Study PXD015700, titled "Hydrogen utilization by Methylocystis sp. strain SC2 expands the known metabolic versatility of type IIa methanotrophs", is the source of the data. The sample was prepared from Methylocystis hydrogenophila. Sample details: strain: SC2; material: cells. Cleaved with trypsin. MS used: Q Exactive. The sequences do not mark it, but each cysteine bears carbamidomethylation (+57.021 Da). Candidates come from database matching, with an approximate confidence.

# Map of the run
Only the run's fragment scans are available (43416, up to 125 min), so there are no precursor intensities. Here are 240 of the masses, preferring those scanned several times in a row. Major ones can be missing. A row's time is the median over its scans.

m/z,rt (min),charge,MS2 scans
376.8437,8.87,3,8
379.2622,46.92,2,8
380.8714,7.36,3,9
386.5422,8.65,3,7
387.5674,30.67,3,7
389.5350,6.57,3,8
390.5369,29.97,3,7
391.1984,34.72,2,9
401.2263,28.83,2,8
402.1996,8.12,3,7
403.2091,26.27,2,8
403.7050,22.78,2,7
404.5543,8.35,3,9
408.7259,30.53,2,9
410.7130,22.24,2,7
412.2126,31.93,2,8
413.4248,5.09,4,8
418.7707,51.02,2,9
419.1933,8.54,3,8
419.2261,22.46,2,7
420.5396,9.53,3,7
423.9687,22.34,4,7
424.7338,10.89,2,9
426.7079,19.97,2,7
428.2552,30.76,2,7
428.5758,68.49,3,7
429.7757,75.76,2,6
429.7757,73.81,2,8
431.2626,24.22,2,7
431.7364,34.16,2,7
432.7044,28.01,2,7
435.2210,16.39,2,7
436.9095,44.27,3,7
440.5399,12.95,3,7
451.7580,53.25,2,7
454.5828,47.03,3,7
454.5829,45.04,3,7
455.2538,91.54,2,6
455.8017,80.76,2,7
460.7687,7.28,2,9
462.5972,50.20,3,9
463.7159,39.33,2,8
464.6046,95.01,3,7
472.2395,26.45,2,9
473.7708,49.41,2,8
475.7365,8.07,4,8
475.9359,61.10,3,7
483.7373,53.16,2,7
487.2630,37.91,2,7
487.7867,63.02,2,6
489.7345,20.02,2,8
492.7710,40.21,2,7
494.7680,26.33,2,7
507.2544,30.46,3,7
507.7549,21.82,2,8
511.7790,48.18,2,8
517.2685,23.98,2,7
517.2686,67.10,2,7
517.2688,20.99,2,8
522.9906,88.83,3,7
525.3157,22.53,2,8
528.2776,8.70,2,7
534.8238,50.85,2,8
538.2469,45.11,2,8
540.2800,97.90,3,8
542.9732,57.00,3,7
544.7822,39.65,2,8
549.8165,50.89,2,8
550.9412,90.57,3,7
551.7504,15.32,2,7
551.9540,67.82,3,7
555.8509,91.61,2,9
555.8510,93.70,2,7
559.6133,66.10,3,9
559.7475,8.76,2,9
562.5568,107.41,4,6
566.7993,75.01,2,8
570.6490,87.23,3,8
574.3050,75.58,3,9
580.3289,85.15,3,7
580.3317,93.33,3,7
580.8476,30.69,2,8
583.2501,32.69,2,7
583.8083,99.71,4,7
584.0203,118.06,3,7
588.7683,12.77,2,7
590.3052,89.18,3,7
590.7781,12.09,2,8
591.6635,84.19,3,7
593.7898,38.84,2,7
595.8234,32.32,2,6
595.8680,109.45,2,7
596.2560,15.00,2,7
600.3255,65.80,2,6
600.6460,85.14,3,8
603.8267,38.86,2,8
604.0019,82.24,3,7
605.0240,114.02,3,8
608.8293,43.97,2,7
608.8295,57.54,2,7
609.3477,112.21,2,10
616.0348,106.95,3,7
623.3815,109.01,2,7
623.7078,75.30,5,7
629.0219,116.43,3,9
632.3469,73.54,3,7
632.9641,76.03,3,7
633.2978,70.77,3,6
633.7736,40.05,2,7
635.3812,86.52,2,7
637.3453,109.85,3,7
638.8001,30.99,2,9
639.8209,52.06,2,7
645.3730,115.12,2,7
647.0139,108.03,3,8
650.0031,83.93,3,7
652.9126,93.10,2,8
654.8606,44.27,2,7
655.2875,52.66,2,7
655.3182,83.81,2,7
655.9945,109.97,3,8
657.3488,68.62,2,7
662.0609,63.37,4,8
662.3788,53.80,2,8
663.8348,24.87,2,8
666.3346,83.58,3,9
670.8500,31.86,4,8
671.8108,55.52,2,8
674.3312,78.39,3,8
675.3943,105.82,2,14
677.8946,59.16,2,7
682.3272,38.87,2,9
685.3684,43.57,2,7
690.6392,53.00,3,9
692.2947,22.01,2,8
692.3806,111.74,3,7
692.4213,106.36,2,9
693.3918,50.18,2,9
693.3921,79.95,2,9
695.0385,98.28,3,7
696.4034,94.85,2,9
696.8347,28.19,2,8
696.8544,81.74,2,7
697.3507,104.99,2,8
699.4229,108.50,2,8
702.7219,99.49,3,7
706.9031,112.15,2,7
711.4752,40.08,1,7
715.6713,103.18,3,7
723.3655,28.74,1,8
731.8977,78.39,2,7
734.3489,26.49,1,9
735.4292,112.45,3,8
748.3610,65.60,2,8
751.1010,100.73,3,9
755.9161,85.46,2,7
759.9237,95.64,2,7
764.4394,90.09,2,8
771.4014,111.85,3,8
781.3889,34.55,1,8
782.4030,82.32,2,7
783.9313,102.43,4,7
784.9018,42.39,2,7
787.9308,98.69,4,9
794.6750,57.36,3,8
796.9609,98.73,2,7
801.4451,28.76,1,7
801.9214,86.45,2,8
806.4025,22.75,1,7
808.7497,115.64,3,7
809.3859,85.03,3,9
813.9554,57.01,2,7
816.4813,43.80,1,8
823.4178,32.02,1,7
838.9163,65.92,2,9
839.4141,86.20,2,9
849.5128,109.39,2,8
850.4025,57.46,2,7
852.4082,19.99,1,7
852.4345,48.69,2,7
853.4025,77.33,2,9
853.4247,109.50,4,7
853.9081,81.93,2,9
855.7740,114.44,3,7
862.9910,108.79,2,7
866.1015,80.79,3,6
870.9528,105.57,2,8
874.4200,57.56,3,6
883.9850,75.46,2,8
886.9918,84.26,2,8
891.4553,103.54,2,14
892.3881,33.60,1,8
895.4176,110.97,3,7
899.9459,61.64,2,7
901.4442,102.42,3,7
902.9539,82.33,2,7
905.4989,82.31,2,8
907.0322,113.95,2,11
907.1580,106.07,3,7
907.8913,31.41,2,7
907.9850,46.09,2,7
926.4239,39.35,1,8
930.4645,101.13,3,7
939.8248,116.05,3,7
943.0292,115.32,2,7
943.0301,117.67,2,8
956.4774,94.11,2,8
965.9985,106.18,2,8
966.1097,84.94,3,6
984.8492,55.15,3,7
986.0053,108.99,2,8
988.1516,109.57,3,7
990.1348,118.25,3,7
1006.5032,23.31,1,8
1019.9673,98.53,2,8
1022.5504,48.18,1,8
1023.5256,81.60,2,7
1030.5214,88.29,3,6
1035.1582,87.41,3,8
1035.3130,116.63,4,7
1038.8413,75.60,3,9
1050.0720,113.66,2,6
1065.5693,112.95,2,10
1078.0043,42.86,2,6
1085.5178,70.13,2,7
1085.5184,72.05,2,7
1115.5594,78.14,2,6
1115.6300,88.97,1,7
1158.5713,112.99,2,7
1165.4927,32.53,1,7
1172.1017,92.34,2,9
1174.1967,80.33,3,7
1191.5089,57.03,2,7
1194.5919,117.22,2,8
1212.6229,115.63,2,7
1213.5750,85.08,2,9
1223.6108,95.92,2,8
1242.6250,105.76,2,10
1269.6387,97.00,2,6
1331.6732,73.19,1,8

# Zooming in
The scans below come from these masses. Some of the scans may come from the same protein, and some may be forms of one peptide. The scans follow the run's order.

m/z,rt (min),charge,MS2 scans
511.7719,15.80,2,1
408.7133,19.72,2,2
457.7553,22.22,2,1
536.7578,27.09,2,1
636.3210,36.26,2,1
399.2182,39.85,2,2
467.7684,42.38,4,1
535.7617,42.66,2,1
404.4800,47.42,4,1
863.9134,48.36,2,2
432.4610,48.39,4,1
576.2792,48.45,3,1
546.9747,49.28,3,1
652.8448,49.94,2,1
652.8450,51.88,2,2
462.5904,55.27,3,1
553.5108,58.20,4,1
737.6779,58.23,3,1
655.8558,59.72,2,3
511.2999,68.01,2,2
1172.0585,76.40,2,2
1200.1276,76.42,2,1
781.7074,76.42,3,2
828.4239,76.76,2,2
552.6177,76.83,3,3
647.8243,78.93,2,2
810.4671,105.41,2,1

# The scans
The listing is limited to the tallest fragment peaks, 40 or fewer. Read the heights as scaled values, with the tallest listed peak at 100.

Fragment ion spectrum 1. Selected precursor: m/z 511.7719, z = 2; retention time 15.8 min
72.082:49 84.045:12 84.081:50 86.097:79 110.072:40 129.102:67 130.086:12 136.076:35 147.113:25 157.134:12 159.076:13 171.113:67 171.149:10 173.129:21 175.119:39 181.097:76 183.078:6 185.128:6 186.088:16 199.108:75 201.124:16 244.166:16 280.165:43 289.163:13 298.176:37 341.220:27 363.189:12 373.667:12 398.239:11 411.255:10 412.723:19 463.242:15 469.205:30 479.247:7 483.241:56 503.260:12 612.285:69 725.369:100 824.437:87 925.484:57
Candidate peptides:
* PTVLEGHNR, confident, 99%
Source protein: Aldehyde dehydrogenase (F7D13_06010, A0ABX6EFS4, Methylocystis rosea)
Identified fragments: 725.37 (y6) | 824.44 (y7) | 86.10 (L/I immonium) | 181.10 (b2-H2O) | 199.11 (b2) | 612.29 (y5) | 171.11 (a2) | 925.48 (y8) | 483.24 (y4) | 72.08 (V immonium) | 280.17 (b3-H2O) | 110.07 (H immonium) | 175.12 (y1) | 298.18 (b3) | 173.13 (TV-CO internal) | 412.72 (y7++) | 201.12 (TV internal) | 463.24 (y8++) | 289.16 (y2) | 363.19 (y6++) | 84.05 (E-H2O immonium) | 503.26 (precursor-NH3++)

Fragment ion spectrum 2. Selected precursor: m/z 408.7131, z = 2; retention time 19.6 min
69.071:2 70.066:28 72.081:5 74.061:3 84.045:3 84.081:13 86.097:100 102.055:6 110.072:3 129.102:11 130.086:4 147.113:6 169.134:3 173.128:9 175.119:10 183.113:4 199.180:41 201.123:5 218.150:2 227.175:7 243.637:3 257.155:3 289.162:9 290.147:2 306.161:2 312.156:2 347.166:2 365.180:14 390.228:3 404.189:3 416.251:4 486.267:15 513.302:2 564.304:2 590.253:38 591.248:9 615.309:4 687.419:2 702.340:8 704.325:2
Candidate peptides:
* LIGEDGGR, tentative, 55%
Source protein: Cytochrome c domain-containing protein (LMG27198_18900, A0A9W6GTZ5, Methylocystis echinoides), if the peptide is right
Identified fragments: 86.10 (L/I immonium) | 199.18 (a2) | 590.25 (y6) | 175.12 (y1) | 289.16 (y3) | 227.18 (b2) | 102.06 (E immonium) | 404.19 (y4) | 84.05 (E-H2O immonium)

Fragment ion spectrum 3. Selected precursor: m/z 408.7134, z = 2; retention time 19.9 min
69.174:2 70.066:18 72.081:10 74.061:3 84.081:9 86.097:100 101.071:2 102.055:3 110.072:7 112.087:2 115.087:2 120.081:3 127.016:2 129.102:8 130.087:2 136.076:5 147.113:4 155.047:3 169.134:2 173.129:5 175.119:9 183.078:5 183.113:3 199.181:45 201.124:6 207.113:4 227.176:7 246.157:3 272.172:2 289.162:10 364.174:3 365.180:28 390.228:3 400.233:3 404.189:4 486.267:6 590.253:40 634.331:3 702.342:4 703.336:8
Candidate peptides:
* LIGEDGGR, leaning, 80%
Source protein: Cytochrome c domain-containing protein (LMG27198_18900, A0A9W6GTZ5, Methylocystis echinoides), if the peptide is right
Identified fragments: 86.10 (L/I immonium) | 199.18 (a2) | 590.25 (y6) | 289.16 (y3) | 175.12 (y1) | 703.34 (y7) | 227.18 (b2) | 404.19 (y4) | 102.06 (E immonium) | 112.09 (R-NH3 immonium)

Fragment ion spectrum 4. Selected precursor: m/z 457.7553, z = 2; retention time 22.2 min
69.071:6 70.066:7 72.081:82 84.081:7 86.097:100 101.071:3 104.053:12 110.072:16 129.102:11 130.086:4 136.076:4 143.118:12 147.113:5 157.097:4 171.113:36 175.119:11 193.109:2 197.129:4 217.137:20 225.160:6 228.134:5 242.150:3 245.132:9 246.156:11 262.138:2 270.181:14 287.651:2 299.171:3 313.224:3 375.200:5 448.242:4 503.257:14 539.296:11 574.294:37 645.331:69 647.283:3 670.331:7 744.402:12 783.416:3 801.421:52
Candidate peptides:
* IGVAAQEAR, confident, 99%
Source protein: Uncharacterized protein (F7D13_11510, A0ABX6EJI0, Methylocystis rosea)
Identified fragments: 86.10 (L/I immonium) | 72.08 (V immonium) | 645.33 (y6) | 801.42 (y8) | 574.29 (y5) | 171.11 (b2) | 503.26 (y4) | 270.18 (b3) | 744.40 (y7) | 143.12 (a2) | 246.16 (y2) | 175.12 (y1) | 129.10 (GV-CO internal) | 375.20 (y3) | 228.13 (GVA internal) | 157.10 (GV internal) | 242.15 (VAA internal) | 299.17 (GVAA internal) | 101.07 (Q immonium) | 783.42 (y8-H2O) | 287.65 (y5++)

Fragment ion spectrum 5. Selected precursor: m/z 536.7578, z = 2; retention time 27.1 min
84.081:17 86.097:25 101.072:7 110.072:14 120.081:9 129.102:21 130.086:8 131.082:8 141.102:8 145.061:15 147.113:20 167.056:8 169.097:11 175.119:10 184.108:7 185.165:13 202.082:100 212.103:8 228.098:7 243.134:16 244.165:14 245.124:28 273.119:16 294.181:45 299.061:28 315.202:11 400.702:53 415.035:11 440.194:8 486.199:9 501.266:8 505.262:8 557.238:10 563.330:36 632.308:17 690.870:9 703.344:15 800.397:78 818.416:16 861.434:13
Candidate peptides: not identified

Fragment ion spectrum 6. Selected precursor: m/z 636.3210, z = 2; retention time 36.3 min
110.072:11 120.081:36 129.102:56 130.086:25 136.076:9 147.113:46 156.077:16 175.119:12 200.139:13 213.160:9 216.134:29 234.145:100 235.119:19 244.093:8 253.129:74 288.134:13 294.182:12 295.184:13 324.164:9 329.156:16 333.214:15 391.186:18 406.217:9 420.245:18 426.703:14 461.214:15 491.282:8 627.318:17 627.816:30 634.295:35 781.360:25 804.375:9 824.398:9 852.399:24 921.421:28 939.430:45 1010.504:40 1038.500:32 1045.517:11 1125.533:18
Candidate peptides:
* RGDAAYFASVSK, confident, 99%
Source protein: Uncharacterized protein (F7D13_11510, A0ABX6EJI0, Methylocystis rosea)
Identified fragments: 234.15 (y2) | 129.10 (y1-H2O) | 147.11 (y1) | 939.43 (b9) | 1010.50 (a10) | 120.08 (F immonium) | 634.30 (b6) | 1038.50 (b10) | 216.13 (y2-H2O) | 921.42 (b9-H2O) | 130.09 (y1-NH3) | 781.36 (b7) | 852.40 (b8) | 391.19 (b7++) | 1125.53 (b11) | 420.25 (y4) | 627.32 (precursor-H2O++) | 329.16 (b3) | 333.21 (y3) | 461.21 (b9-H2O++) | 426.70 (b8++) | 136.08 (Y immonium) | 244.09 (GDA internal) | 491.28 (y5)

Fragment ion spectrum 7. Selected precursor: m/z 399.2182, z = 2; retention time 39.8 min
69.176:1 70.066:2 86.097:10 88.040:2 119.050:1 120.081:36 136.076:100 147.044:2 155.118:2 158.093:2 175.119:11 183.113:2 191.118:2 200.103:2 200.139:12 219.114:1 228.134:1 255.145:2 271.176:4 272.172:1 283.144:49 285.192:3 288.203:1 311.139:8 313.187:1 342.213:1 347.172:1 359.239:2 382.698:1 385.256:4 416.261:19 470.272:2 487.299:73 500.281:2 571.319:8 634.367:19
Candidate peptides:
* YFAGAIR, confident, 99%
Source protein: Aldehyde dehydrogenase (F7D13_06010, A0ABX6EFS4, Methylocystis rosea)
Identified fragments: 136.08 (Y immonium) | 487.30 (y5) | 283.14 (a2) | 120.08 (F immonium) | 634.37 (y6) | 416.26 (y4) | 175.12 (y1) | 86.10 (L/I immonium) | 311.14 (b2) | 271.18 (y2-NH3) | 470.27 (y5-NH3) | 191.12 (FA-CO internal) | 200.10 (AGA internal) | 158.09 (y1-NH3) | 359.24 (y3) | 288.20 (y2) | 342.21 (y3-NH3) | 313.19 (AGAI internal) | 219.11 (FA internal) | 347.17 (FAGA internal)

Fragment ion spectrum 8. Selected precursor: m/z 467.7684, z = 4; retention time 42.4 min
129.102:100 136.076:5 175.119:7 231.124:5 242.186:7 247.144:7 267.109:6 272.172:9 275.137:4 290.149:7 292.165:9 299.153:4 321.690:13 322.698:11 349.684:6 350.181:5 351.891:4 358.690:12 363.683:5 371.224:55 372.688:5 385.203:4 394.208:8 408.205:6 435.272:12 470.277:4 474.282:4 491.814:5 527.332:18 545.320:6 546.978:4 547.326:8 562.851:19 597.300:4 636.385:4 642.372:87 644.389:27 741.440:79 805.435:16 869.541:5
Candidate peptides:
* TKHETFAALKPPFKPR, confident, 99%
Source protein: a variant or close relative of Aldehyde dehydrogenase (F7D13_06010, A0ABX6EFS4, Methylocystis rosea)
Identified fragments: 741.44 (y6) | 371.22 (y6++) | 644.39 (y5) | 562.85 (y10++) | 527.33 (y9++) | 435.27 (y7++) | 322.70 (y5++) | 272.17 (y2) | 242.19 (LK internal) | 175.12 (y1) | 290.15 (b5-H2O++) | 408.21 (b7++) | 267.11 (HE internal) | 372.69 (b6++) | 350.18 (b3-NH3) | 869.54 (y7) | 491.81 (y8++) | 363.68 (b6-H2O++) | 299.15 (b5++) | 597.30 (b5) | 546.98 (y14+++) | 470.28 (KPPF internal) | 351.89 (y9+++) | 636.39 (y11++)

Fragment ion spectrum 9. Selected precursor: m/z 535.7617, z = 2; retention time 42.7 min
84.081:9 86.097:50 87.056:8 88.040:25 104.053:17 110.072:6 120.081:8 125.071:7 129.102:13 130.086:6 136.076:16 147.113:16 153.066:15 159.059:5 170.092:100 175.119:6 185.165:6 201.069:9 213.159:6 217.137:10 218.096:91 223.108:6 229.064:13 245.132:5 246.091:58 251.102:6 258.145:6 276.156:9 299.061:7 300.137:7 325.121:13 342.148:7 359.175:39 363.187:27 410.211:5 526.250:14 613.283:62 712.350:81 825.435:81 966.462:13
Candidate peptides:
* NMLVSYSEK, confident, 99%
Source protein: Aldehyde dehydrogenase (F7D13_06010, A0ABX6EFS4, Methylocystis rosea)
Identified fragments: 218.10 (a2) | 712.35 (y6) | 825.44 (y7) | 613.28 (y5) | 246.09 (b2) | 86.10 (L/I immonium) | 359.18 (b3) | 363.19 (y3) | 104.05 (M immonium) | 136.08 (Y immonium) | 147.11 (y1) | 526.25 (y4) | 229.06 (b2-NH3) | 129.10 (y1-H2O) | 217.14 (ML-CO internal) | 276.16 (y2) | 84.08 (K-NH3 immonium) | 87.06 (a1) | 342.15 (b3-NH3) | 258.15 (y2-H2O) | 213.16 (LV internal) | 251.10 (SY internal) | 223.11 (SY-CO internal) | 185.17 (LV-CO internal) | 130.09 (y1-NH3) | 245.13 (ML internal)

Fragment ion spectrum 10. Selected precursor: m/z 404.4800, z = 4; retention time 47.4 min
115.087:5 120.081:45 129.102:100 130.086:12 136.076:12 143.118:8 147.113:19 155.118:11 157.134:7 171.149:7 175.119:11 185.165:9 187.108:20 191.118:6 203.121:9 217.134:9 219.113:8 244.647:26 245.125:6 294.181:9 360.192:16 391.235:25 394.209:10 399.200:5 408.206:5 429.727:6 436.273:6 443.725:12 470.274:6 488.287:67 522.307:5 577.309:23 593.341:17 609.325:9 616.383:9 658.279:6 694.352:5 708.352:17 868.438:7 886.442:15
Against scan 8, the neutral mass is about 253.15 Da lighter. Shared peaks include scan 8's b7++. Moved by the same mass, divided by the ion's charge: that scan's y5 to 391.24 (y3 here), y6 to 488.29 (y4 here), y6++ to 244.65 (y4++ here), y7 to 616.38 (y5 here), y10++ to 436.27 (y8++ here).
Candidate peptides:
* TKHETFAALKPPFK, confident, 99%
Source protein: Aldehyde dehydrogenase (F7D13_06010, A0ABX6EFS4, Methylocystis rosea)
Identified fragments: 129.10 (y1-H2O) | 488.29 (y4) | 120.08 (F immonium) | 244.65 (y4++) | 391.24 (y3) | 147.11 (y1) | 886.44 (b8) | 130.09 (y1-NH3) | 443.73 (b8++) | 294.18 (y2) | 616.38 (y5) | 219.11 (FA internal) | 868.44 (b8-H2O) | 470.27 (y4-H2O) | 191.12 (FA-CO internal) | 436.27 (y8++) | 408.21 (b7++) | 399.20 (b7-H2O++)

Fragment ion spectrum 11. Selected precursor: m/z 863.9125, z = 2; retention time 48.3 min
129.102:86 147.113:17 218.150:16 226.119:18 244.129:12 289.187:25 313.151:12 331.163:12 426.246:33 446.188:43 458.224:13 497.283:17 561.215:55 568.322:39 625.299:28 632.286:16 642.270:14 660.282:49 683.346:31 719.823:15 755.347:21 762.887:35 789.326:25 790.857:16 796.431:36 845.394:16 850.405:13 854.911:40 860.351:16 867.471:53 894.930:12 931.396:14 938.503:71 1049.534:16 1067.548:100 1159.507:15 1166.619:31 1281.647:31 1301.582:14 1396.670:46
Candidate peptides:
* SDKDDVEAALDAAHAAK, confident, 99%
Source protein: Aldehyde dehydrogenase (F7D13_06010, A0ABX6EFS4, Methylocystis rosea)
Identified fragments: 1067.55 (y11) | 129.10 (y1-H2O) | 938.50 (y10) | 561.22 (b5) | 867.47 (y9) | 660.28 (b6) | 1396.67 (y14) | 446.19 (b4) | 854.91 (precursor-H2O++) | 568.32 (y6) | 796.43 (y8) | 762.89 (y15++) | 426.25 (y4) | 1281.65 (y13) | 683.35 (y7) | 1166.62 (y12) | 289.19 (y3) | 789.33 (b7) | 755.35 (b15++) | 147.11 (y1) | 497.28 (y5) | 1049.53 (y11-H2O) | 632.29 (a6) | 790.86 (b16++) | 218.15 (y2) | 1159.51 (b11) | 719.82 (b14++) | 931.40 (b9) | 1301.58 (b13) | 642.27 (b6-H2O) | 458.22 (KDDV internal) | 313.15 (b3-H2O) | 244.13 (DK internal) | 331.16 (b3)

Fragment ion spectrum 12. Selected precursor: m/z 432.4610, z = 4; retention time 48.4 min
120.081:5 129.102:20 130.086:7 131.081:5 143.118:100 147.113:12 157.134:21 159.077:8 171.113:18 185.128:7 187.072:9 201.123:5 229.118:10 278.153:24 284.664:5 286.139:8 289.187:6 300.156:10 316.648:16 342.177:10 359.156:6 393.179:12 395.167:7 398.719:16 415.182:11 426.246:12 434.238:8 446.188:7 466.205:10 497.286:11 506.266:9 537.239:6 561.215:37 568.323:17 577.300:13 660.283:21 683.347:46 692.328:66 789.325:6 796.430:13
Same neutral mass as scan 11, at another charge and at about the same time. Recurring here: scan 11's b7, y1, y3, y4, y5, y6, y7 and y8.
Candidate peptides:
* SDKDDVEAALDAAHAAK, confident, 99%
Source protein: Aldehyde dehydrogenase (F7D13_06010, A0ABX6EFS4, Methylocystis rosea)
Identified fragments: 683.35 (y7) | 561.22 (b5) | 157.13 (AL-CO internal) | 660.28 (b6) | 129.10 (y1-H2O) | 568.32 (y6) | 398.72 (y8++) | 796.43 (y8) | 147.11 (y1) | 426.25 (y4) | 415.18 (DVEA internal) | 497.29 (y5) | 229.12 (VE internal) | 342.18 (y7++) | 466.21 (b9++) | 300.16 (VEA internal) | 187.07 (DA internal) | 159.08 (DA-CO internal) | 434.24 (y9++) | 130.09 (y1-NH3) | 446.19 (b4) | 395.17 (b7++) | 185.13 (AL internal) | 289.19 (y3) | 359.16 (DKD internal) | 789.33 (b7) | 201.12 (y2-NH3) | 284.66 (y6++)

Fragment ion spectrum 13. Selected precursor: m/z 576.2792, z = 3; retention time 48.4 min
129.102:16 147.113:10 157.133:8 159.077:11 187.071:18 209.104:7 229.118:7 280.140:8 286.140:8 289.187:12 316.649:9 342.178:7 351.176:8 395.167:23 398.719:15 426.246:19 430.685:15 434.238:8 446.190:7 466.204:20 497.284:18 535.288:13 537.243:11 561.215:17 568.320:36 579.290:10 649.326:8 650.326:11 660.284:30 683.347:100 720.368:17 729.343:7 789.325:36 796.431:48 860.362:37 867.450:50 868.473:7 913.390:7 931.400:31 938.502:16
Same neutral mass as scan 12, at another charge and at about the same time. Shared peaks include that scan's y4, y5, y6, y7, y7++, y8, y8++ and y9++.
Candidate peptides:
* SDKDDVEAALDAAHAAK, confident, 99%
Source protein: Aldehyde dehydrogenase (F7D13_06010, A0ABX6EFS4, Methylocystis rosea)
Identified fragments: 683.35 (y7) | 796.43 (y8) | 860.36 (b8) | 789.33 (b7) | 568.32 (y6) | 931.40 (b9) | 660.28 (b6) | 395.17 (b7++) | 466.20 (b9++) | 426.25 (y4) | 187.07 (DA internal) | 497.28 (y5) | 561.22 (b5) | 938.50 (y10) | 129.10 (y1-H2O) | 430.69 (b8++) | 398.72 (y8++) | 289.19 (y3) | 159.08 (DA-CO internal) | 147.11 (y1) | 280.14 (AAH internal) | 434.24 (y9++) | 351.18 (AAHA internal) | 209.10 (AH internal) | 913.39 (b9-H2O) | 229.12 (VE internal) | 342.18 (y7++) | 446.19 (b4)

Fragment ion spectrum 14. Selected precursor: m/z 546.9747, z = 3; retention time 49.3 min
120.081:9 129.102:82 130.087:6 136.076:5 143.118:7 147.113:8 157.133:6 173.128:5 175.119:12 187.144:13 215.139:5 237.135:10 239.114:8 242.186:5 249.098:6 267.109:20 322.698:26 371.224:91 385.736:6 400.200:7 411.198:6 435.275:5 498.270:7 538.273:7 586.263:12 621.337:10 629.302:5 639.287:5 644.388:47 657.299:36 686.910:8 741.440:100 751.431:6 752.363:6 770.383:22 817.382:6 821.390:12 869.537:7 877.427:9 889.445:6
Against scan 8, this peptide measures about 229.14 Da lighter. The peaks in common include scan 8's y1, y5, y5++, y6, y6++, y7 and y7++.
Candidate peptides:
* HETFAALKPPFKPR, confident, 99%
Source protein: a variant or close relative of Aldehyde dehydrogenase (F7D13_06010, A0ABX6EFS4, Methylocystis rosea)
Identified fragments: 741.44 (y6) | 371.22 (y6++) | 644.39 (y5) | 657.30 (b6) | 322.70 (y5++) | 770.38 (b7) | 267.11 (b2) | 175.12 (y1) | 586.26 (b5) | 120.08 (F immonium) | 686.91 (y12++) | 239.11 (a2) | 869.54 (y7) | 498.27 (b9++) | 751.43 (y13++) | 249.10 (b2-H2O) | 639.29 (b6-H2O) | 242.19 (LK internal) | 629.30 (a6) | 435.28 (y7++)

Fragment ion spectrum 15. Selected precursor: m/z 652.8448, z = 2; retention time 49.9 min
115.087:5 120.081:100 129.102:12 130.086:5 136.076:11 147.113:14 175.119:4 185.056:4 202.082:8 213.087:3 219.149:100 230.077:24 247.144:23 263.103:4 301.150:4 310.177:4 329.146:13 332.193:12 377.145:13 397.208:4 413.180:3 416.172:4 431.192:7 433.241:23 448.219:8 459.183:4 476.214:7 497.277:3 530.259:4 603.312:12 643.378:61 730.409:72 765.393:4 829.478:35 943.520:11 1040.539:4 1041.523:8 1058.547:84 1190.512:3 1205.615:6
Candidate peptides:
* VFDNVSPITGQK, confident, 99%
Source protein: Aldehyde dehydrogenase (F7D13_06010, A0ABX6EFS4, Methylocystis rosea)
Identified fragments: 219.15 (a2) | 120.08 (F immonium) | 1058.55 (y10) | 730.41 (y7) | 643.38 (y6) | 829.48 (y8) | 230.08 (DN internal) | 433.24 (y4) | 247.14 (b2) | 147.11 (y1) | 377.15 (FDN internal) | 329.15 (DNV internal) | 129.10 (y1-H2O) | 603.31 (y11++) | 332.19 (y3) | 943.52 (y9) | 202.08 (DN-CO internal) | 1041.52 (y10-NH3) | 448.22 (a4) | 476.21 (b4) | 1205.62 (y11) | 130.09 (y1-NH3) | 1040.54 (y10-H2O) | 459.18 (b4-NH3) | 263.10 (FD internal) | 301.15 (NVS internal)

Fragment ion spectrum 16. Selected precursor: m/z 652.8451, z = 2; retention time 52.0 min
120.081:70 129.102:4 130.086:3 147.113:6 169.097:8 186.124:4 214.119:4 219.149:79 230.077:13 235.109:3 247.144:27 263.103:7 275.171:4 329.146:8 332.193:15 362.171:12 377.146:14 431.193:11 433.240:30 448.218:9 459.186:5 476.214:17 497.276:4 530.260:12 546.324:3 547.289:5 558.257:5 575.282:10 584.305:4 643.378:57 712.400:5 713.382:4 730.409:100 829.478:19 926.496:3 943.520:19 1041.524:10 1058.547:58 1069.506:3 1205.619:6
The same precursor as scan 15, but 2 min later. Shared peaks include that scan's y3, y4, y6, y7, y8, y9, y10 and y11.
Candidate peptides:
* VFDNVSPITGQK, confident, 99%
Source protein: Aldehyde dehydrogenase (F7D13_06010, A0ABX6EFS4, Methylocystis rosea)
Identified fragments: 730.41 (y7) | 219.15 (a2) | 120.08 (F immonium) | 1058.55 (y10) | 643.38 (y6) | 433.24 (y4) | 247.14 (b2) | 943.52 (y9) | 829.48 (y8) | 476.21 (b4) | 332.19 (y3) | 377.15 (FDN internal) | 230.08 (DN internal) | 362.17 (b3) | 575.28 (b5) | 1041.52 (y10-NH3) | 448.22 (a4) | 329.15 (DNV internal) | 263.10 (FD internal) | 1205.62 (y11) | 147.11 (y1) | 547.29 (a5) | 459.19 (b4-NH3) | 712.40 (y7-H2O) | 558.26 (b5-NH3) | 214.12 (NV internal) | 129.10 (y1-H2O) | 186.12 (NV-CO internal) | 275.17 (y2) | 713.38 (y7-NH3) | 235.11 (FD-CO internal) | 546.32 (y5) | 130.09 (y1-NH3) | 926.50 (y9-NH3)

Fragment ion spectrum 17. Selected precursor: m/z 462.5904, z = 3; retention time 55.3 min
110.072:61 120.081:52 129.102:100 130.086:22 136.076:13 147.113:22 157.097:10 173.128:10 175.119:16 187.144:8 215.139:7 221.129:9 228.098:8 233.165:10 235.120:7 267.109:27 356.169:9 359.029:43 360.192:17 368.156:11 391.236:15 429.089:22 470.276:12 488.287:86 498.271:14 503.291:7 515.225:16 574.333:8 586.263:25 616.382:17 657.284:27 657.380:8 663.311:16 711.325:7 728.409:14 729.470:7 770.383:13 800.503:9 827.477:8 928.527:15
Relative to scan 10, the neutral mass is about 229.14 Da lighter. The peaks in common include that scan's y1, y3, y4 and y5.
Candidate peptides:
* HETFAALKPPFK, confident, 99%
Source protein: Aldehyde dehydrogenase (F7D13_06010, A0ABX6EFS4, Methylocystis rosea)
Identified fragments: 129.10 (y1-H2O) | 488.29 (y4) | 110.07 (H immonium) | 120.08 (F immonium) | 267.11 (b2) | 586.26 (b5) | 147.11 (y1) | 130.09 (y1-NH3) | 616.38 (y5) | 515.23 (b4) | 391.24 (y3) | 498.27 (b9++) | 770.38 (b7) | 470.28 (y4-H2O) | 368.16 (b3) | 800.50 (y7) | 729.47 (y6)

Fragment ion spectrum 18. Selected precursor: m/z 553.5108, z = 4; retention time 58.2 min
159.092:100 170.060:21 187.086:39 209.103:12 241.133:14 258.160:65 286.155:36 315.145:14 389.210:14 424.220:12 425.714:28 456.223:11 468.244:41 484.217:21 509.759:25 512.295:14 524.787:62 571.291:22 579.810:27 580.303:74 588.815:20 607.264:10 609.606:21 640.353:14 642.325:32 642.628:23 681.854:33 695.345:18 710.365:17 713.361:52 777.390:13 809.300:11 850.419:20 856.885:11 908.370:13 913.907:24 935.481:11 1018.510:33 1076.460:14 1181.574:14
Candidate peptides:
* VWVNCYHAYPAHAAFGGYK, confident, 99%
Source protein: Aldehyde dehydrogenase (F7D13_06010, A0ABX6EFS4, Methylocystis rosea)
Identified fragments: 159.09 (W immonium) | 258.16 (a2) | 713.36 (y7) | 286.16 (b2) | 1018.51 (y10) | 642.33 (y6) | 425.71 (y8++) | 509.76 (y10++) | 913.91 (y16++) | 642.63 (y17+++) | 571.29 (y5) | 609.61 (y16+++) | 850.42 (y8) | 1181.57 (y11) | 209.10 (HA internal) | 424.22 (y4) | 856.89 (y15++)

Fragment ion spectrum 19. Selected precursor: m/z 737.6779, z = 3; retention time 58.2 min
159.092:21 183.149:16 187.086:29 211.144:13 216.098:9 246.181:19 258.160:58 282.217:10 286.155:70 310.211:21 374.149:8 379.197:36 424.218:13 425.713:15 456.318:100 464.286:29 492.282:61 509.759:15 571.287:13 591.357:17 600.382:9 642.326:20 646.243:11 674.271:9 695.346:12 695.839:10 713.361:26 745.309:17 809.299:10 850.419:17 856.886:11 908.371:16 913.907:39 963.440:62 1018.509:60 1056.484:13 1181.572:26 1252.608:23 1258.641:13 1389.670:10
Same neutral mass as scan 18, in a different charge state and at about the same time. The peaks in common include that scan's y7, y8, y8++, y10, y10++, y11, y15++ and y16++.
Candidate peptides:
* VWVNCYHAYPAHAAFGGYK, confident, 99%
Source protein: Aldehyde dehydrogenase (F7D13_06010, A0ABX6EFS4, Methylocystis rosea)
Identified fragments: 286.16 (b2) | 963.44 (y17++) | 1018.51 (y10) | 258.16 (a2) | 913.91 (y16++) | 1181.57 (y11) | 713.36 (y7) | 1252.61 (y12) | 159.09 (W immonium) | 642.33 (y6) | 850.42 (y8) | 425.71 (y8++) | 509.76 (y10++) | 571.29 (y5) | 1056.48 (y18++) | 424.22 (y4) | 856.89 (y15++) | 1389.67 (y13) | 374.15 (VNC internal)

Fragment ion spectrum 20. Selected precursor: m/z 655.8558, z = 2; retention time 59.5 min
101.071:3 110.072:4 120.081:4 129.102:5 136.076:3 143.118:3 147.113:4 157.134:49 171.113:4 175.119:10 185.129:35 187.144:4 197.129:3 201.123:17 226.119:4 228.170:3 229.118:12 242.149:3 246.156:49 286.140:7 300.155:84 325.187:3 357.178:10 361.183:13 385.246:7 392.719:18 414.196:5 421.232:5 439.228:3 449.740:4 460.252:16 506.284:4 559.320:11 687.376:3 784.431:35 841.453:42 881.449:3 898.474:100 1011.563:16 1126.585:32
Candidate peptides:
* ALDLGGPQVVDAR, confident, 99%
Source protein: Sulfurtransferase (EHO51_09280, A0A3G8M4Q8, Methylocystis rosea)
Identified fragments: 898.47 (y9) | 300.16 (b3) | 157.13 (a2) | 246.16 (y2) | 841.45 (y8) | 784.43 (y7) | 185.13 (b2) | 1126.59 (y11) | 392.72 (y7++) | 201.12 (LD-CO internal) | 460.25 (y4) | 1011.56 (y10) | 361.18 (y3) | 229.12 (LD internal) | 559.32 (y5) | 175.12 (y1) | 286.14 (DLG internal) | 421.23 (y8++) | 506.28 (y10++) | 226.12 (PQ internal) | 171.11 (LG internal) | 449.74 (y9++) | 881.45 (y9-NH3) | 687.38 (y6) | 101.07 (Q immonium) | 325.19 (PQV internal) | 143.12 (LG-CO internal)

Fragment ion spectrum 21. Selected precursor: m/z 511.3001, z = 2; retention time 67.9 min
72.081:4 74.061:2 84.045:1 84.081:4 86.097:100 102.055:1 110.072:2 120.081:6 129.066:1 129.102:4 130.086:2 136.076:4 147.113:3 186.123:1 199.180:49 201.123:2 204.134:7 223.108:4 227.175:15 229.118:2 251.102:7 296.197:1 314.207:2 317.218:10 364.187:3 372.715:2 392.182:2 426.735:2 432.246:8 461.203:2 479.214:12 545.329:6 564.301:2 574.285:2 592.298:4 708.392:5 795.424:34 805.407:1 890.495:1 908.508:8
Candidate peptides:
* ILSYIDIGK, confident, 99%
Source protein: Aldehyde dehydrogenase (F7D13_06010, A0ABX6EFS4, Methylocystis rosea)
Identified fragments: 86.10 (L/I immonium) | 199.18 (a2) | 795.42 (y7) | 227.18 (b2) | 479.21 (SYID internal) | 317.22 (y3) | 432.25 (y4) | 908.51 (y8) | 204.13 (y2) | 251.10 (SY internal) | 545.33 (y5) | 708.39 (y6) | 223.11 (SY-CO internal) | 84.08 (K-NH3 immonium) | 136.08 (Y immonium) | 129.10 (y1-H2O) | 147.11 (y1) | 364.19 (LSY internal) | 201.12 (LS internal) | 392.18 (YID internal) | 130.09 (y1-NH3) | 314.21 (b3) | 229.12 (ID internal) | 296.20 (b3-H2O) | 186.12 (y2-H2O) | 890.50 (y8-H2O)

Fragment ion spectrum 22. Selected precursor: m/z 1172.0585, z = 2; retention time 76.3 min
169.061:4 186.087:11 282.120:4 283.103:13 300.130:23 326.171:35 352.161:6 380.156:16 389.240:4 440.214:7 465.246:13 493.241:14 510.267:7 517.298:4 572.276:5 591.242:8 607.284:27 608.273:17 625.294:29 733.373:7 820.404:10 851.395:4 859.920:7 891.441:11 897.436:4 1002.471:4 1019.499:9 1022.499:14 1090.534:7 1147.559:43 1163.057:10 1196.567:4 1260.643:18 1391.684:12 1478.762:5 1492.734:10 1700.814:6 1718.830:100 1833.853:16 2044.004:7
Candidate peptides:
* QGNPLDPETMIGAQASSEQLEK, confident, 99%
Source protein: Aldehyde dehydrogenase (F7D13_06010, A0ABX6EFS4, Methylocystis rosea)
Identified fragments: 1718.83 (y16) | 1147.56 (y11) | 326.17 (PLD internal) | 625.29 (b6) | 607.28 (b6-H2O) | 300.13 (b3) | 1260.64 (y12) | 608.27 (b6-NH3) | 380.16 (b4-NH3) | 1833.85 (y17) | 493.24 (b5-NH3) | 1022.50 (y19++) | 283.10 (b3-NH3) | 1391.68 (y13) | 891.44 (y8) | 186.09 (b2) | 1492.73 (y14) | 1163.06 (precursor-H2O++) | 820.40 (y7) | 1019.50 (y9) | 2044.00 (y19) | 859.92 (y16++) | 440.21 (NPLD internal) | 1090.53 (y10) | 510.27 (b5) | 733.37 (y6) | 1700.81 (y16-H2O) | 572.28 (PETMI internal) | 517.30 (y4) | 1002.47 (y9-NH3) | 1196.57 (b11) | 282.12 (b3-H2O) | 389.24 (y3) | 851.40 (b8) | 169.06 (b2-NH3)

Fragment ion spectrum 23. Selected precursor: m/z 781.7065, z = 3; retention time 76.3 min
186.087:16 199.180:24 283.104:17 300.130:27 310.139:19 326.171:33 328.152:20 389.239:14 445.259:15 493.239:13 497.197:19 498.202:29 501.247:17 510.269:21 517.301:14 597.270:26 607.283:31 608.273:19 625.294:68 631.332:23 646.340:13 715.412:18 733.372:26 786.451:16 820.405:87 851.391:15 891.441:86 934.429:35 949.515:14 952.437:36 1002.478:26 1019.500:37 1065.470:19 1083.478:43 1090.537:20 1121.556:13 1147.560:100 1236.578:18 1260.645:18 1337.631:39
The same neutral mass as scan 22, at another charge and at about the same time. Shared peaks include scan 22's y4, y6, y7, y8, y9, y10, y11 and y12.
Candidate peptides:
* QGNPLDPETMIGAQASSEQLEK, confident, 99%
Source protein: Aldehyde dehydrogenase (F7D13_06010, A0ABX6EFS4, Methylocystis rosea)
Identified fragments: 1147.56 (y11) | 820.41 (y7) | 891.44 (y8) | 625.29 (b6) | 1083.48 (b10) | 1019.50 (y9) | 952.44 (b9) | 934.43 (b9-H2O) | 326.17 (PLD internal) | 607.28 (b6-H2O) | 300.13 (b3) | 733.37 (y6) | 1002.48 (y9-NH3) | 510.27 (b5) | 328.15 (PET internal) | 1090.54 (y10) | 608.27 (b6-NH3) | 1065.47 (b10-H2O) | 310.14 (PET-H2O internal) | 1260.65 (y12) | 501.25 (y9-H2O++) | 283.10 (b3-NH3) | 186.09 (b2) | 851.39 (b8) | 389.24 (y3) | 517.30 (y4) | 646.34 (y5) | 493.24 (b5-NH3)

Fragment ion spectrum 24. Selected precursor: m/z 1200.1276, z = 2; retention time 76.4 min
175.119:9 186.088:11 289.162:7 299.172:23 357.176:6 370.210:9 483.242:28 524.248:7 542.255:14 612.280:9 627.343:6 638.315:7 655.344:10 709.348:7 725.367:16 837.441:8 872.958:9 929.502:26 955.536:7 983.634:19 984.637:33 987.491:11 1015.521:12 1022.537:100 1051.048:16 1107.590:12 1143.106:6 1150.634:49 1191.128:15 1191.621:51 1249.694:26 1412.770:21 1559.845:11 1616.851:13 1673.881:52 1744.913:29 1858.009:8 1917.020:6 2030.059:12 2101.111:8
Relative to scan 1, this peptide measures about 1376.71 Da heavier. Shared peaks include that scan's y1, y2, y4, y5 and y6.
Candidate peptides:
* NALAGDLAGGFYVKPTVLEGHNR, confident, 99%
Source protein: Aldehyde dehydrogenase (F7D13_06010, A0ABX6EFS4, Methylocystis rosea)
Identified fragments: 1022.54 (y9) | 1673.88 (y15) | 1191.62 (precursor-NH3++) | 1150.63 (y10) | 1744.91 (y16) | 483.24 (y4) | 1249.69 (y11) | 929.50 (y17++) | 299.17 (b3) | 1412.77 (y12) | 725.37 (y6) | 1051.05 (y20++) | 1191.13 (precursor-H2O++) | 542.26 (b6) | 1616.85 (y14) | 1107.59 (y21++) | 1015.52 (y19++) | 2030.06 (y19) | 987.49 (b11) | 186.09 (b2) | 1559.85 (y13) | 655.34 (b7) | 175.12 (y1) | 612.28 (y5) | 872.96 (y16++) | 370.21 (b4) | 837.44 (y15++) | 2101.11 (y20) | 1858.01 (y17) | 709.35 (b8-NH3) | 524.25 (b6-H2O) | 638.32 (b7-NH3) | 289.16 (y2) | 357.18 (LAGD internal) | 1143.11 (y22++) | 627.34 (a7) | 1917.02 (b19)

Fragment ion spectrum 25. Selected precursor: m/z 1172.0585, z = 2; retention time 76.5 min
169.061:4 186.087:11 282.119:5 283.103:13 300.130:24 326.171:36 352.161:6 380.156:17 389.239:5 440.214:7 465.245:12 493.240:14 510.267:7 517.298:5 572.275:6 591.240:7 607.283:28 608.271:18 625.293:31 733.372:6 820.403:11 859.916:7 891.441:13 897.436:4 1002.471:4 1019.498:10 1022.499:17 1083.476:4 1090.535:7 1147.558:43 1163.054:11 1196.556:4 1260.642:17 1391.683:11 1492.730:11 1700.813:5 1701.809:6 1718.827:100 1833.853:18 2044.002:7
The same precursor as scan 22 and at about the same time. The peaks in common include scan 22's y12, y13, y14, y16, y16++, y17, y19 and y19++.
Candidate peptides:
* QGNPLDPETMIGAQASSEQLEK, confident, 99%
Source protein: Aldehyde dehydrogenase (F7D13_06010, A0ABX6EFS4, Methylocystis rosea)
Identified fragments: 1718.83 (y16) | 1147.56 (y11) | 326.17 (PLD internal) | 625.29 (b6) | 607.28 (b6-H2O) | 300.13 (b3) | 608.27 (b6-NH3) | 1833.85 (y17) | 1022.50 (y19++) | 380.16 (b4-NH3) | 1260.64 (y12) | 493.24 (b5-NH3) | 283.10 (b3-NH3) | 891.44 (y8) | 820.40 (y7) | 1163.05 (precursor-H2O++) | 1391.68 (y13) | 1492.73 (y14) | 186.09 (b2) | 1019.50 (y9) | 440.21 (NPLD internal) | 1090.54 (y10) | 510.27 (b5) | 859.92 (y16++) | 2044.00 (y19) | 733.37 (y6) | 1701.81 (y16-NH3) | 572.28 (PETMI internal) | 517.30 (y4) | 1700.81 (y16-H2O) | 282.12 (b3-H2O) | 389.24 (y3) | 1196.56 (b11) | 169.06 (b2-NH3) | 1002.47 (y9-NH3) | 1083.48 (b10)

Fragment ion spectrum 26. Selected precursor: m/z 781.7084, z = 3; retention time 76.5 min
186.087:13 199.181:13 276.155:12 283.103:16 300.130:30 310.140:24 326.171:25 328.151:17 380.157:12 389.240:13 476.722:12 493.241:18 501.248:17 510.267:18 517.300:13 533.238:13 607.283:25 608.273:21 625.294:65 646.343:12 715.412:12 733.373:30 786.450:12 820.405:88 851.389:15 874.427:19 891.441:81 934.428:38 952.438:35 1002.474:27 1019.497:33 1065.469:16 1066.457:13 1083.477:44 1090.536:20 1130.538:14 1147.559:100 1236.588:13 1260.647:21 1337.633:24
The same neutral mass as scan 22, in a different charge state and at about the same time. Recurring here: scan 22's y4, y6, y7, y8, y9, y10, y11 and y12.
Candidate peptides:
* QGNPLDPETMIGAQASSEQLEK, confident, 99%
Source protein: Aldehyde dehydrogenase (F7D13_06010, A0ABX6EFS4, Methylocystis rosea)
Identified fragments: 1147.56 (y11) | 820.41 (y7) | 891.44 (y8) | 625.29 (b6) | 1083.48 (b10) | 934.43 (b9-H2O) | 952.44 (b9) | 1019.50 (y9) | 733.37 (y6) | 300.13 (b3) | 1002.47 (y9-NH3) | 607.28 (b6-H2O) | 326.17 (PLD internal) | 310.14 (PET-H2O internal) | 608.27 (b6-NH3) | 1260.65 (y12) | 1090.54 (y10) | 493.24 (b5-NH3) | 510.27 (b5) | 328.15 (PET internal) | 501.25 (y9-H2O++) | 1065.47 (b10-H2O) | 283.10 (b3-NH3) | 851.39 (b8) | 1130.54 (y11-NH3) | 389.24 (y3) | 186.09 (b2) | 517.30 (y4) | 1066.46 (b10-NH3) | 276.16 (y2) | 380.16 (b4-NH3) | 646.34 (y5)

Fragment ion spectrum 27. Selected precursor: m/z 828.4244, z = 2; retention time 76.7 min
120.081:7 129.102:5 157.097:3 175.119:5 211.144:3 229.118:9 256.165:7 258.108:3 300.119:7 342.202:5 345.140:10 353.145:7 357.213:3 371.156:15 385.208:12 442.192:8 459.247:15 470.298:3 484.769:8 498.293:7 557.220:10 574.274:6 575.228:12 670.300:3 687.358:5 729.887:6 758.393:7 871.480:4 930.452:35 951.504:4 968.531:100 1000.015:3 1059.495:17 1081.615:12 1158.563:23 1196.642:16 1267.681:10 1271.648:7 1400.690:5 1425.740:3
Candidate peptides:
* ETSAADIPLAIDHFR, confident, 99%
Source protein: Aldehyde dehydrogenase (F7D13_06010, A0ABX6EFS4, Methylocystis rosea)
Identified fragments: 968.53 (y8) | 1196.64 (y10) | 371.16 (b4-H2O) | 459.25 (y3) | 1081.62 (y9) | 575.23 (b6) | 1267.68 (y11) | 557.22 (b6-H2O) | 345.14 (SAAD internal) | 229.12 (DI internal) | 442.19 (b5-H2O) | 484.77 (y8++) | 758.39 (y6) | 300.12 (b3-H2O) | 120.08 (F immonium) | 574.27 (y4) | 175.12 (y1) | 687.36 (y5) | 871.48 (y7) | 951.50 (y8-NH3) | 1425.74 (y13) | 258.11 (AAD internal) | 670.30 (b7-H2O) | 211.14 (IP internal)

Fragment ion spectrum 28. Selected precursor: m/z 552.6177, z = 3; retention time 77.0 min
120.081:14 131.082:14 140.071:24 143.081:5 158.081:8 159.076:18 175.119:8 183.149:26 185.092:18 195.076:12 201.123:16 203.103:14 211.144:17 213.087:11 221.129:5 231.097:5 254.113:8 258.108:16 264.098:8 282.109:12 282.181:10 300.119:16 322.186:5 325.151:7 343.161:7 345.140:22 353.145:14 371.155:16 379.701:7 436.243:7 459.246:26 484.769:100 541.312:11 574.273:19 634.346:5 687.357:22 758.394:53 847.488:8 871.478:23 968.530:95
The same neutral mass as scan 27, in a different charge state and at about the same time. Recurring here: scan 27's y1, y3, y4, y5, y6, y7, y8 and y8++.
Candidate peptides:
* ETSAADIPLAIDHFR, confident, 99%
Source protein: Aldehyde dehydrogenase (F7D13_06010, A0ABX6EFS4, Methylocystis rosea)
Identified fragments: 484.77 (y8++) | 968.53 (y8) | 758.39 (y6) | 183.15 (IP-CO internal) | 459.25 (y3) | 871.48 (y7) | 687.36 (y5) | 345.14 (SAAD internal) | 574.27 (y4) | 159.08 (SA internal) | 211.14 (IP internal) | 371.16 (b4-H2O) | 258.11 (AAD internal) | 300.12 (b3-H2O) | 203.10 (a2) | 120.08 (F immonium) | 131.08 (SA-CO internal) | 541.31 (y9++) | 213.09 (b2-H2O) | 282.18 (PLA internal) | 175.12 (y1) | 379.70 (y6++) | 436.24 (y7++) | 231.10 (b2) | 322.19 (y2) | 634.35 (y11++) | 143.08 (AA internal)

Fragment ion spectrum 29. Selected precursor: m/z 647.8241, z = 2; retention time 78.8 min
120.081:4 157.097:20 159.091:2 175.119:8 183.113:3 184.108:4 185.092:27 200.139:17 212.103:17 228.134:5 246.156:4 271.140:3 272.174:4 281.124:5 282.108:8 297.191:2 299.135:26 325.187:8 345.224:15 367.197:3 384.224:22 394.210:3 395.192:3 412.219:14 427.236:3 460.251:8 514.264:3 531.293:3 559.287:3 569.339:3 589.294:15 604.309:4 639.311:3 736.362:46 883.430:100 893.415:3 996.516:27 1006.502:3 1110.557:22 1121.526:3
Candidate peptides:
* SPNIFFEDVAR, confident, 99%
Source protein: Aldehyde dehydrogenase (F7D13_06010, A0ABX6EFS4, Methylocystis rosea)
Identified fragments: 883.43 (y7) | 736.36 (y6) | 996.52 (y8) | 185.09 (b2) | 299.14 (b3) | 1110.56 (y9) | 384.22 (a4) | 157.10 (a2) | 200.14 (NI-CO internal) | 212.10 (PN internal) | 589.29 (y5) | 345.22 (y3) | 412.22 (b4) | 460.25 (y4) | 175.12 (y1) | 325.19 (PNI internal) | 282.11 (b3-NH3) | 281.12 (b3-H2O) | 228.13 (NI internal) | 184.11 (PN-CO internal) | 120.08 (F immonium) | 604.31 (y10++) | 246.16 (y2) | 639.31 (precursor-NH3++) | 531.29 (a5) | 559.29 (b5) | 395.19 (b4-NH3) | 271.14 (a3) | 394.21 (b4-H2O)

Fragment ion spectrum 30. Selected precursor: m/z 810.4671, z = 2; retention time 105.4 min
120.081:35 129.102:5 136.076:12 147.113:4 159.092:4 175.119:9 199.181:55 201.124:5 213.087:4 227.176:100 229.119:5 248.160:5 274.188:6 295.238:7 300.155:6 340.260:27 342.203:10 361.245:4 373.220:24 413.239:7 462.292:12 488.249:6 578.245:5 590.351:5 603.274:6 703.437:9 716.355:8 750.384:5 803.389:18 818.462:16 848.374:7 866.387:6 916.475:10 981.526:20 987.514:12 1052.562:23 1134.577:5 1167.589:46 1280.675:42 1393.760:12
Candidate peptides:
* LLILDAYDLQTLTK, confident, 99%
Source protein: Cyclic nucleotide-binding domain-containing protein (F7D13_13160, A0ABX6EKP2, Methylocystis rosea)
Identified fragments: 227.18 (b2) | 199.18 (a2) | 1167.59 (y10) | 1280.68 (y11) | 340.26 (b3) | 1052.56 (y9) | 981.53 (y8) | 818.46 (y7) | 1393.76 (y12) | 462.29 (y4) | 136.08 (Y immonium) | 342.20 (ILD internal) | 703.44 (y6) | 413.24 (ILDA internal) | 300.16 (LDA internal) | 590.35 (y5) | 129.10 (y1-H2O) | 201.12 (LD-CO internal) | 248.16 (y2) | 229.12 (LD internal) | 361.25 (y3) | 147.11 (y1)

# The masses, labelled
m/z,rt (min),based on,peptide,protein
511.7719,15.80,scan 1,PTVLEGHNR,Aldehyde dehydrogenase (A0ABX6EFS4)
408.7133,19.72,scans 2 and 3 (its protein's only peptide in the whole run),LIGEDGGR (uncertain),"Cytochrome c domain-containing protein (A0A9W6GTZ5), if the peptide is right (rests on one peptide)"
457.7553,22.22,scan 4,IGVAAQEAR,Uncharacterized protein (A0ABX6EJI0)
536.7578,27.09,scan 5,unknown,-
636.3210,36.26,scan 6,RGDAAYFASVSK,Uncharacterized protein (A0ABX6EJI0)
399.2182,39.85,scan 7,YFAGAIR,Aldehyde dehydrogenase (A0ABX6EFS4)
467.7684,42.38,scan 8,TKHETFAALKPPFKPR,a variant or close relative of Aldehyde dehydrogenase (A0ABX6EFS4)
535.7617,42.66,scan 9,NMLVSYSEK,Aldehyde dehydrogenase (A0ABX6EFS4)
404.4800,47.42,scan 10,TKHETFAALKPPFK,Aldehyde dehydrogenase (A0ABX6EFS4)
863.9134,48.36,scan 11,SDKDDVEAALDAAHAAK,Aldehyde dehydrogenase (A0ABX6EFS4)
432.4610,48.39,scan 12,SDKDDVEAALDAAHAAK,Aldehyde dehydrogenase (A0ABX6EFS4)
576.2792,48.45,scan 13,SDKDDVEAALDAAHAAK,Aldehyde dehydrogenase (A0ABX6EFS4)
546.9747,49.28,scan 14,HETFAALKPPFKPR,a variant or close relative of Aldehyde dehydrogenase (A0ABX6EFS4)
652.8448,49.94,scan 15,VFDNVSPITGQK,Aldehyde dehydrogenase (A0ABX6EFS4)
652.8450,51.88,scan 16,VFDNVSPITGQK,Aldehyde dehydrogenase (A0ABX6EFS4)
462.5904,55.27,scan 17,HETFAALKPPFK,Aldehyde dehydrogenase (A0ABX6EFS4)
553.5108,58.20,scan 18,VWVNCYHAYPAHAAFGGYK,Aldehyde dehydrogenase (A0ABX6EFS4)
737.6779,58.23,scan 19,VWVNCYHAYPAHAAFGGYK,Aldehyde dehydrogenase (A0ABX6EFS4)
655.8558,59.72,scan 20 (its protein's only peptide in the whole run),ALDLGGPQVVDAR,Sulfurtransferase (A0A3G8M4Q8) (rests on one peptide)
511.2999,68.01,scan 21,ILSYIDIGK,Aldehyde dehydrogenase (A0ABX6EFS4)
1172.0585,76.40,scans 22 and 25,QGNPLDPETMIGAQASSEQLEK,Aldehyde dehydrogenase (A0ABX6EFS4)
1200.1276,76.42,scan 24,NALAGDLAGGFYVKPTVLEGHNR,Aldehyde dehydrogenase (A0ABX6EFS4)
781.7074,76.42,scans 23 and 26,QGNPLDPETMIGAQASSEQLEK,Aldehyde dehydrogenase (A0ABX6EFS4)
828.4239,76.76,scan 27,ETSAADIPLAIDHFR,Aldehyde dehydrogenase (A0ABX6EFS4)
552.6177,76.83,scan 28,ETSAADIPLAIDHFR,Aldehyde dehydrogenase (A0ABX6EFS4)
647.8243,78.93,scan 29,SPNIFFEDVAR,Aldehyde dehydrogenase (A0ABX6EFS4)
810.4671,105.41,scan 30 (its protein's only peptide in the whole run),LLILDAYDLQTLTK,Cyclic nucleotide-binding domain-containing protein (A0ABX6EKP2) (rests on one peptide)

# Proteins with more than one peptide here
- Scans 1, 7, 8, 9, 10, 11, 12, 13, 14, 15, 16, 17, 18, 19, 21, 22, 23, 24, 25, 26, 27, 28 and 29: 15 peptides of Aldehyde dehydrogenase (F7D13_06010, A0ABX6EFS4, Methylocystis rosea) or of its close relatives.
- Scans 4 and 6: 2 peptides of Uncharacterized protein (F7D13_11510, A0ABX6EJI0, Methylocystis rosea). These scans cover residues 27-38 and 69-77 of its 147 residues.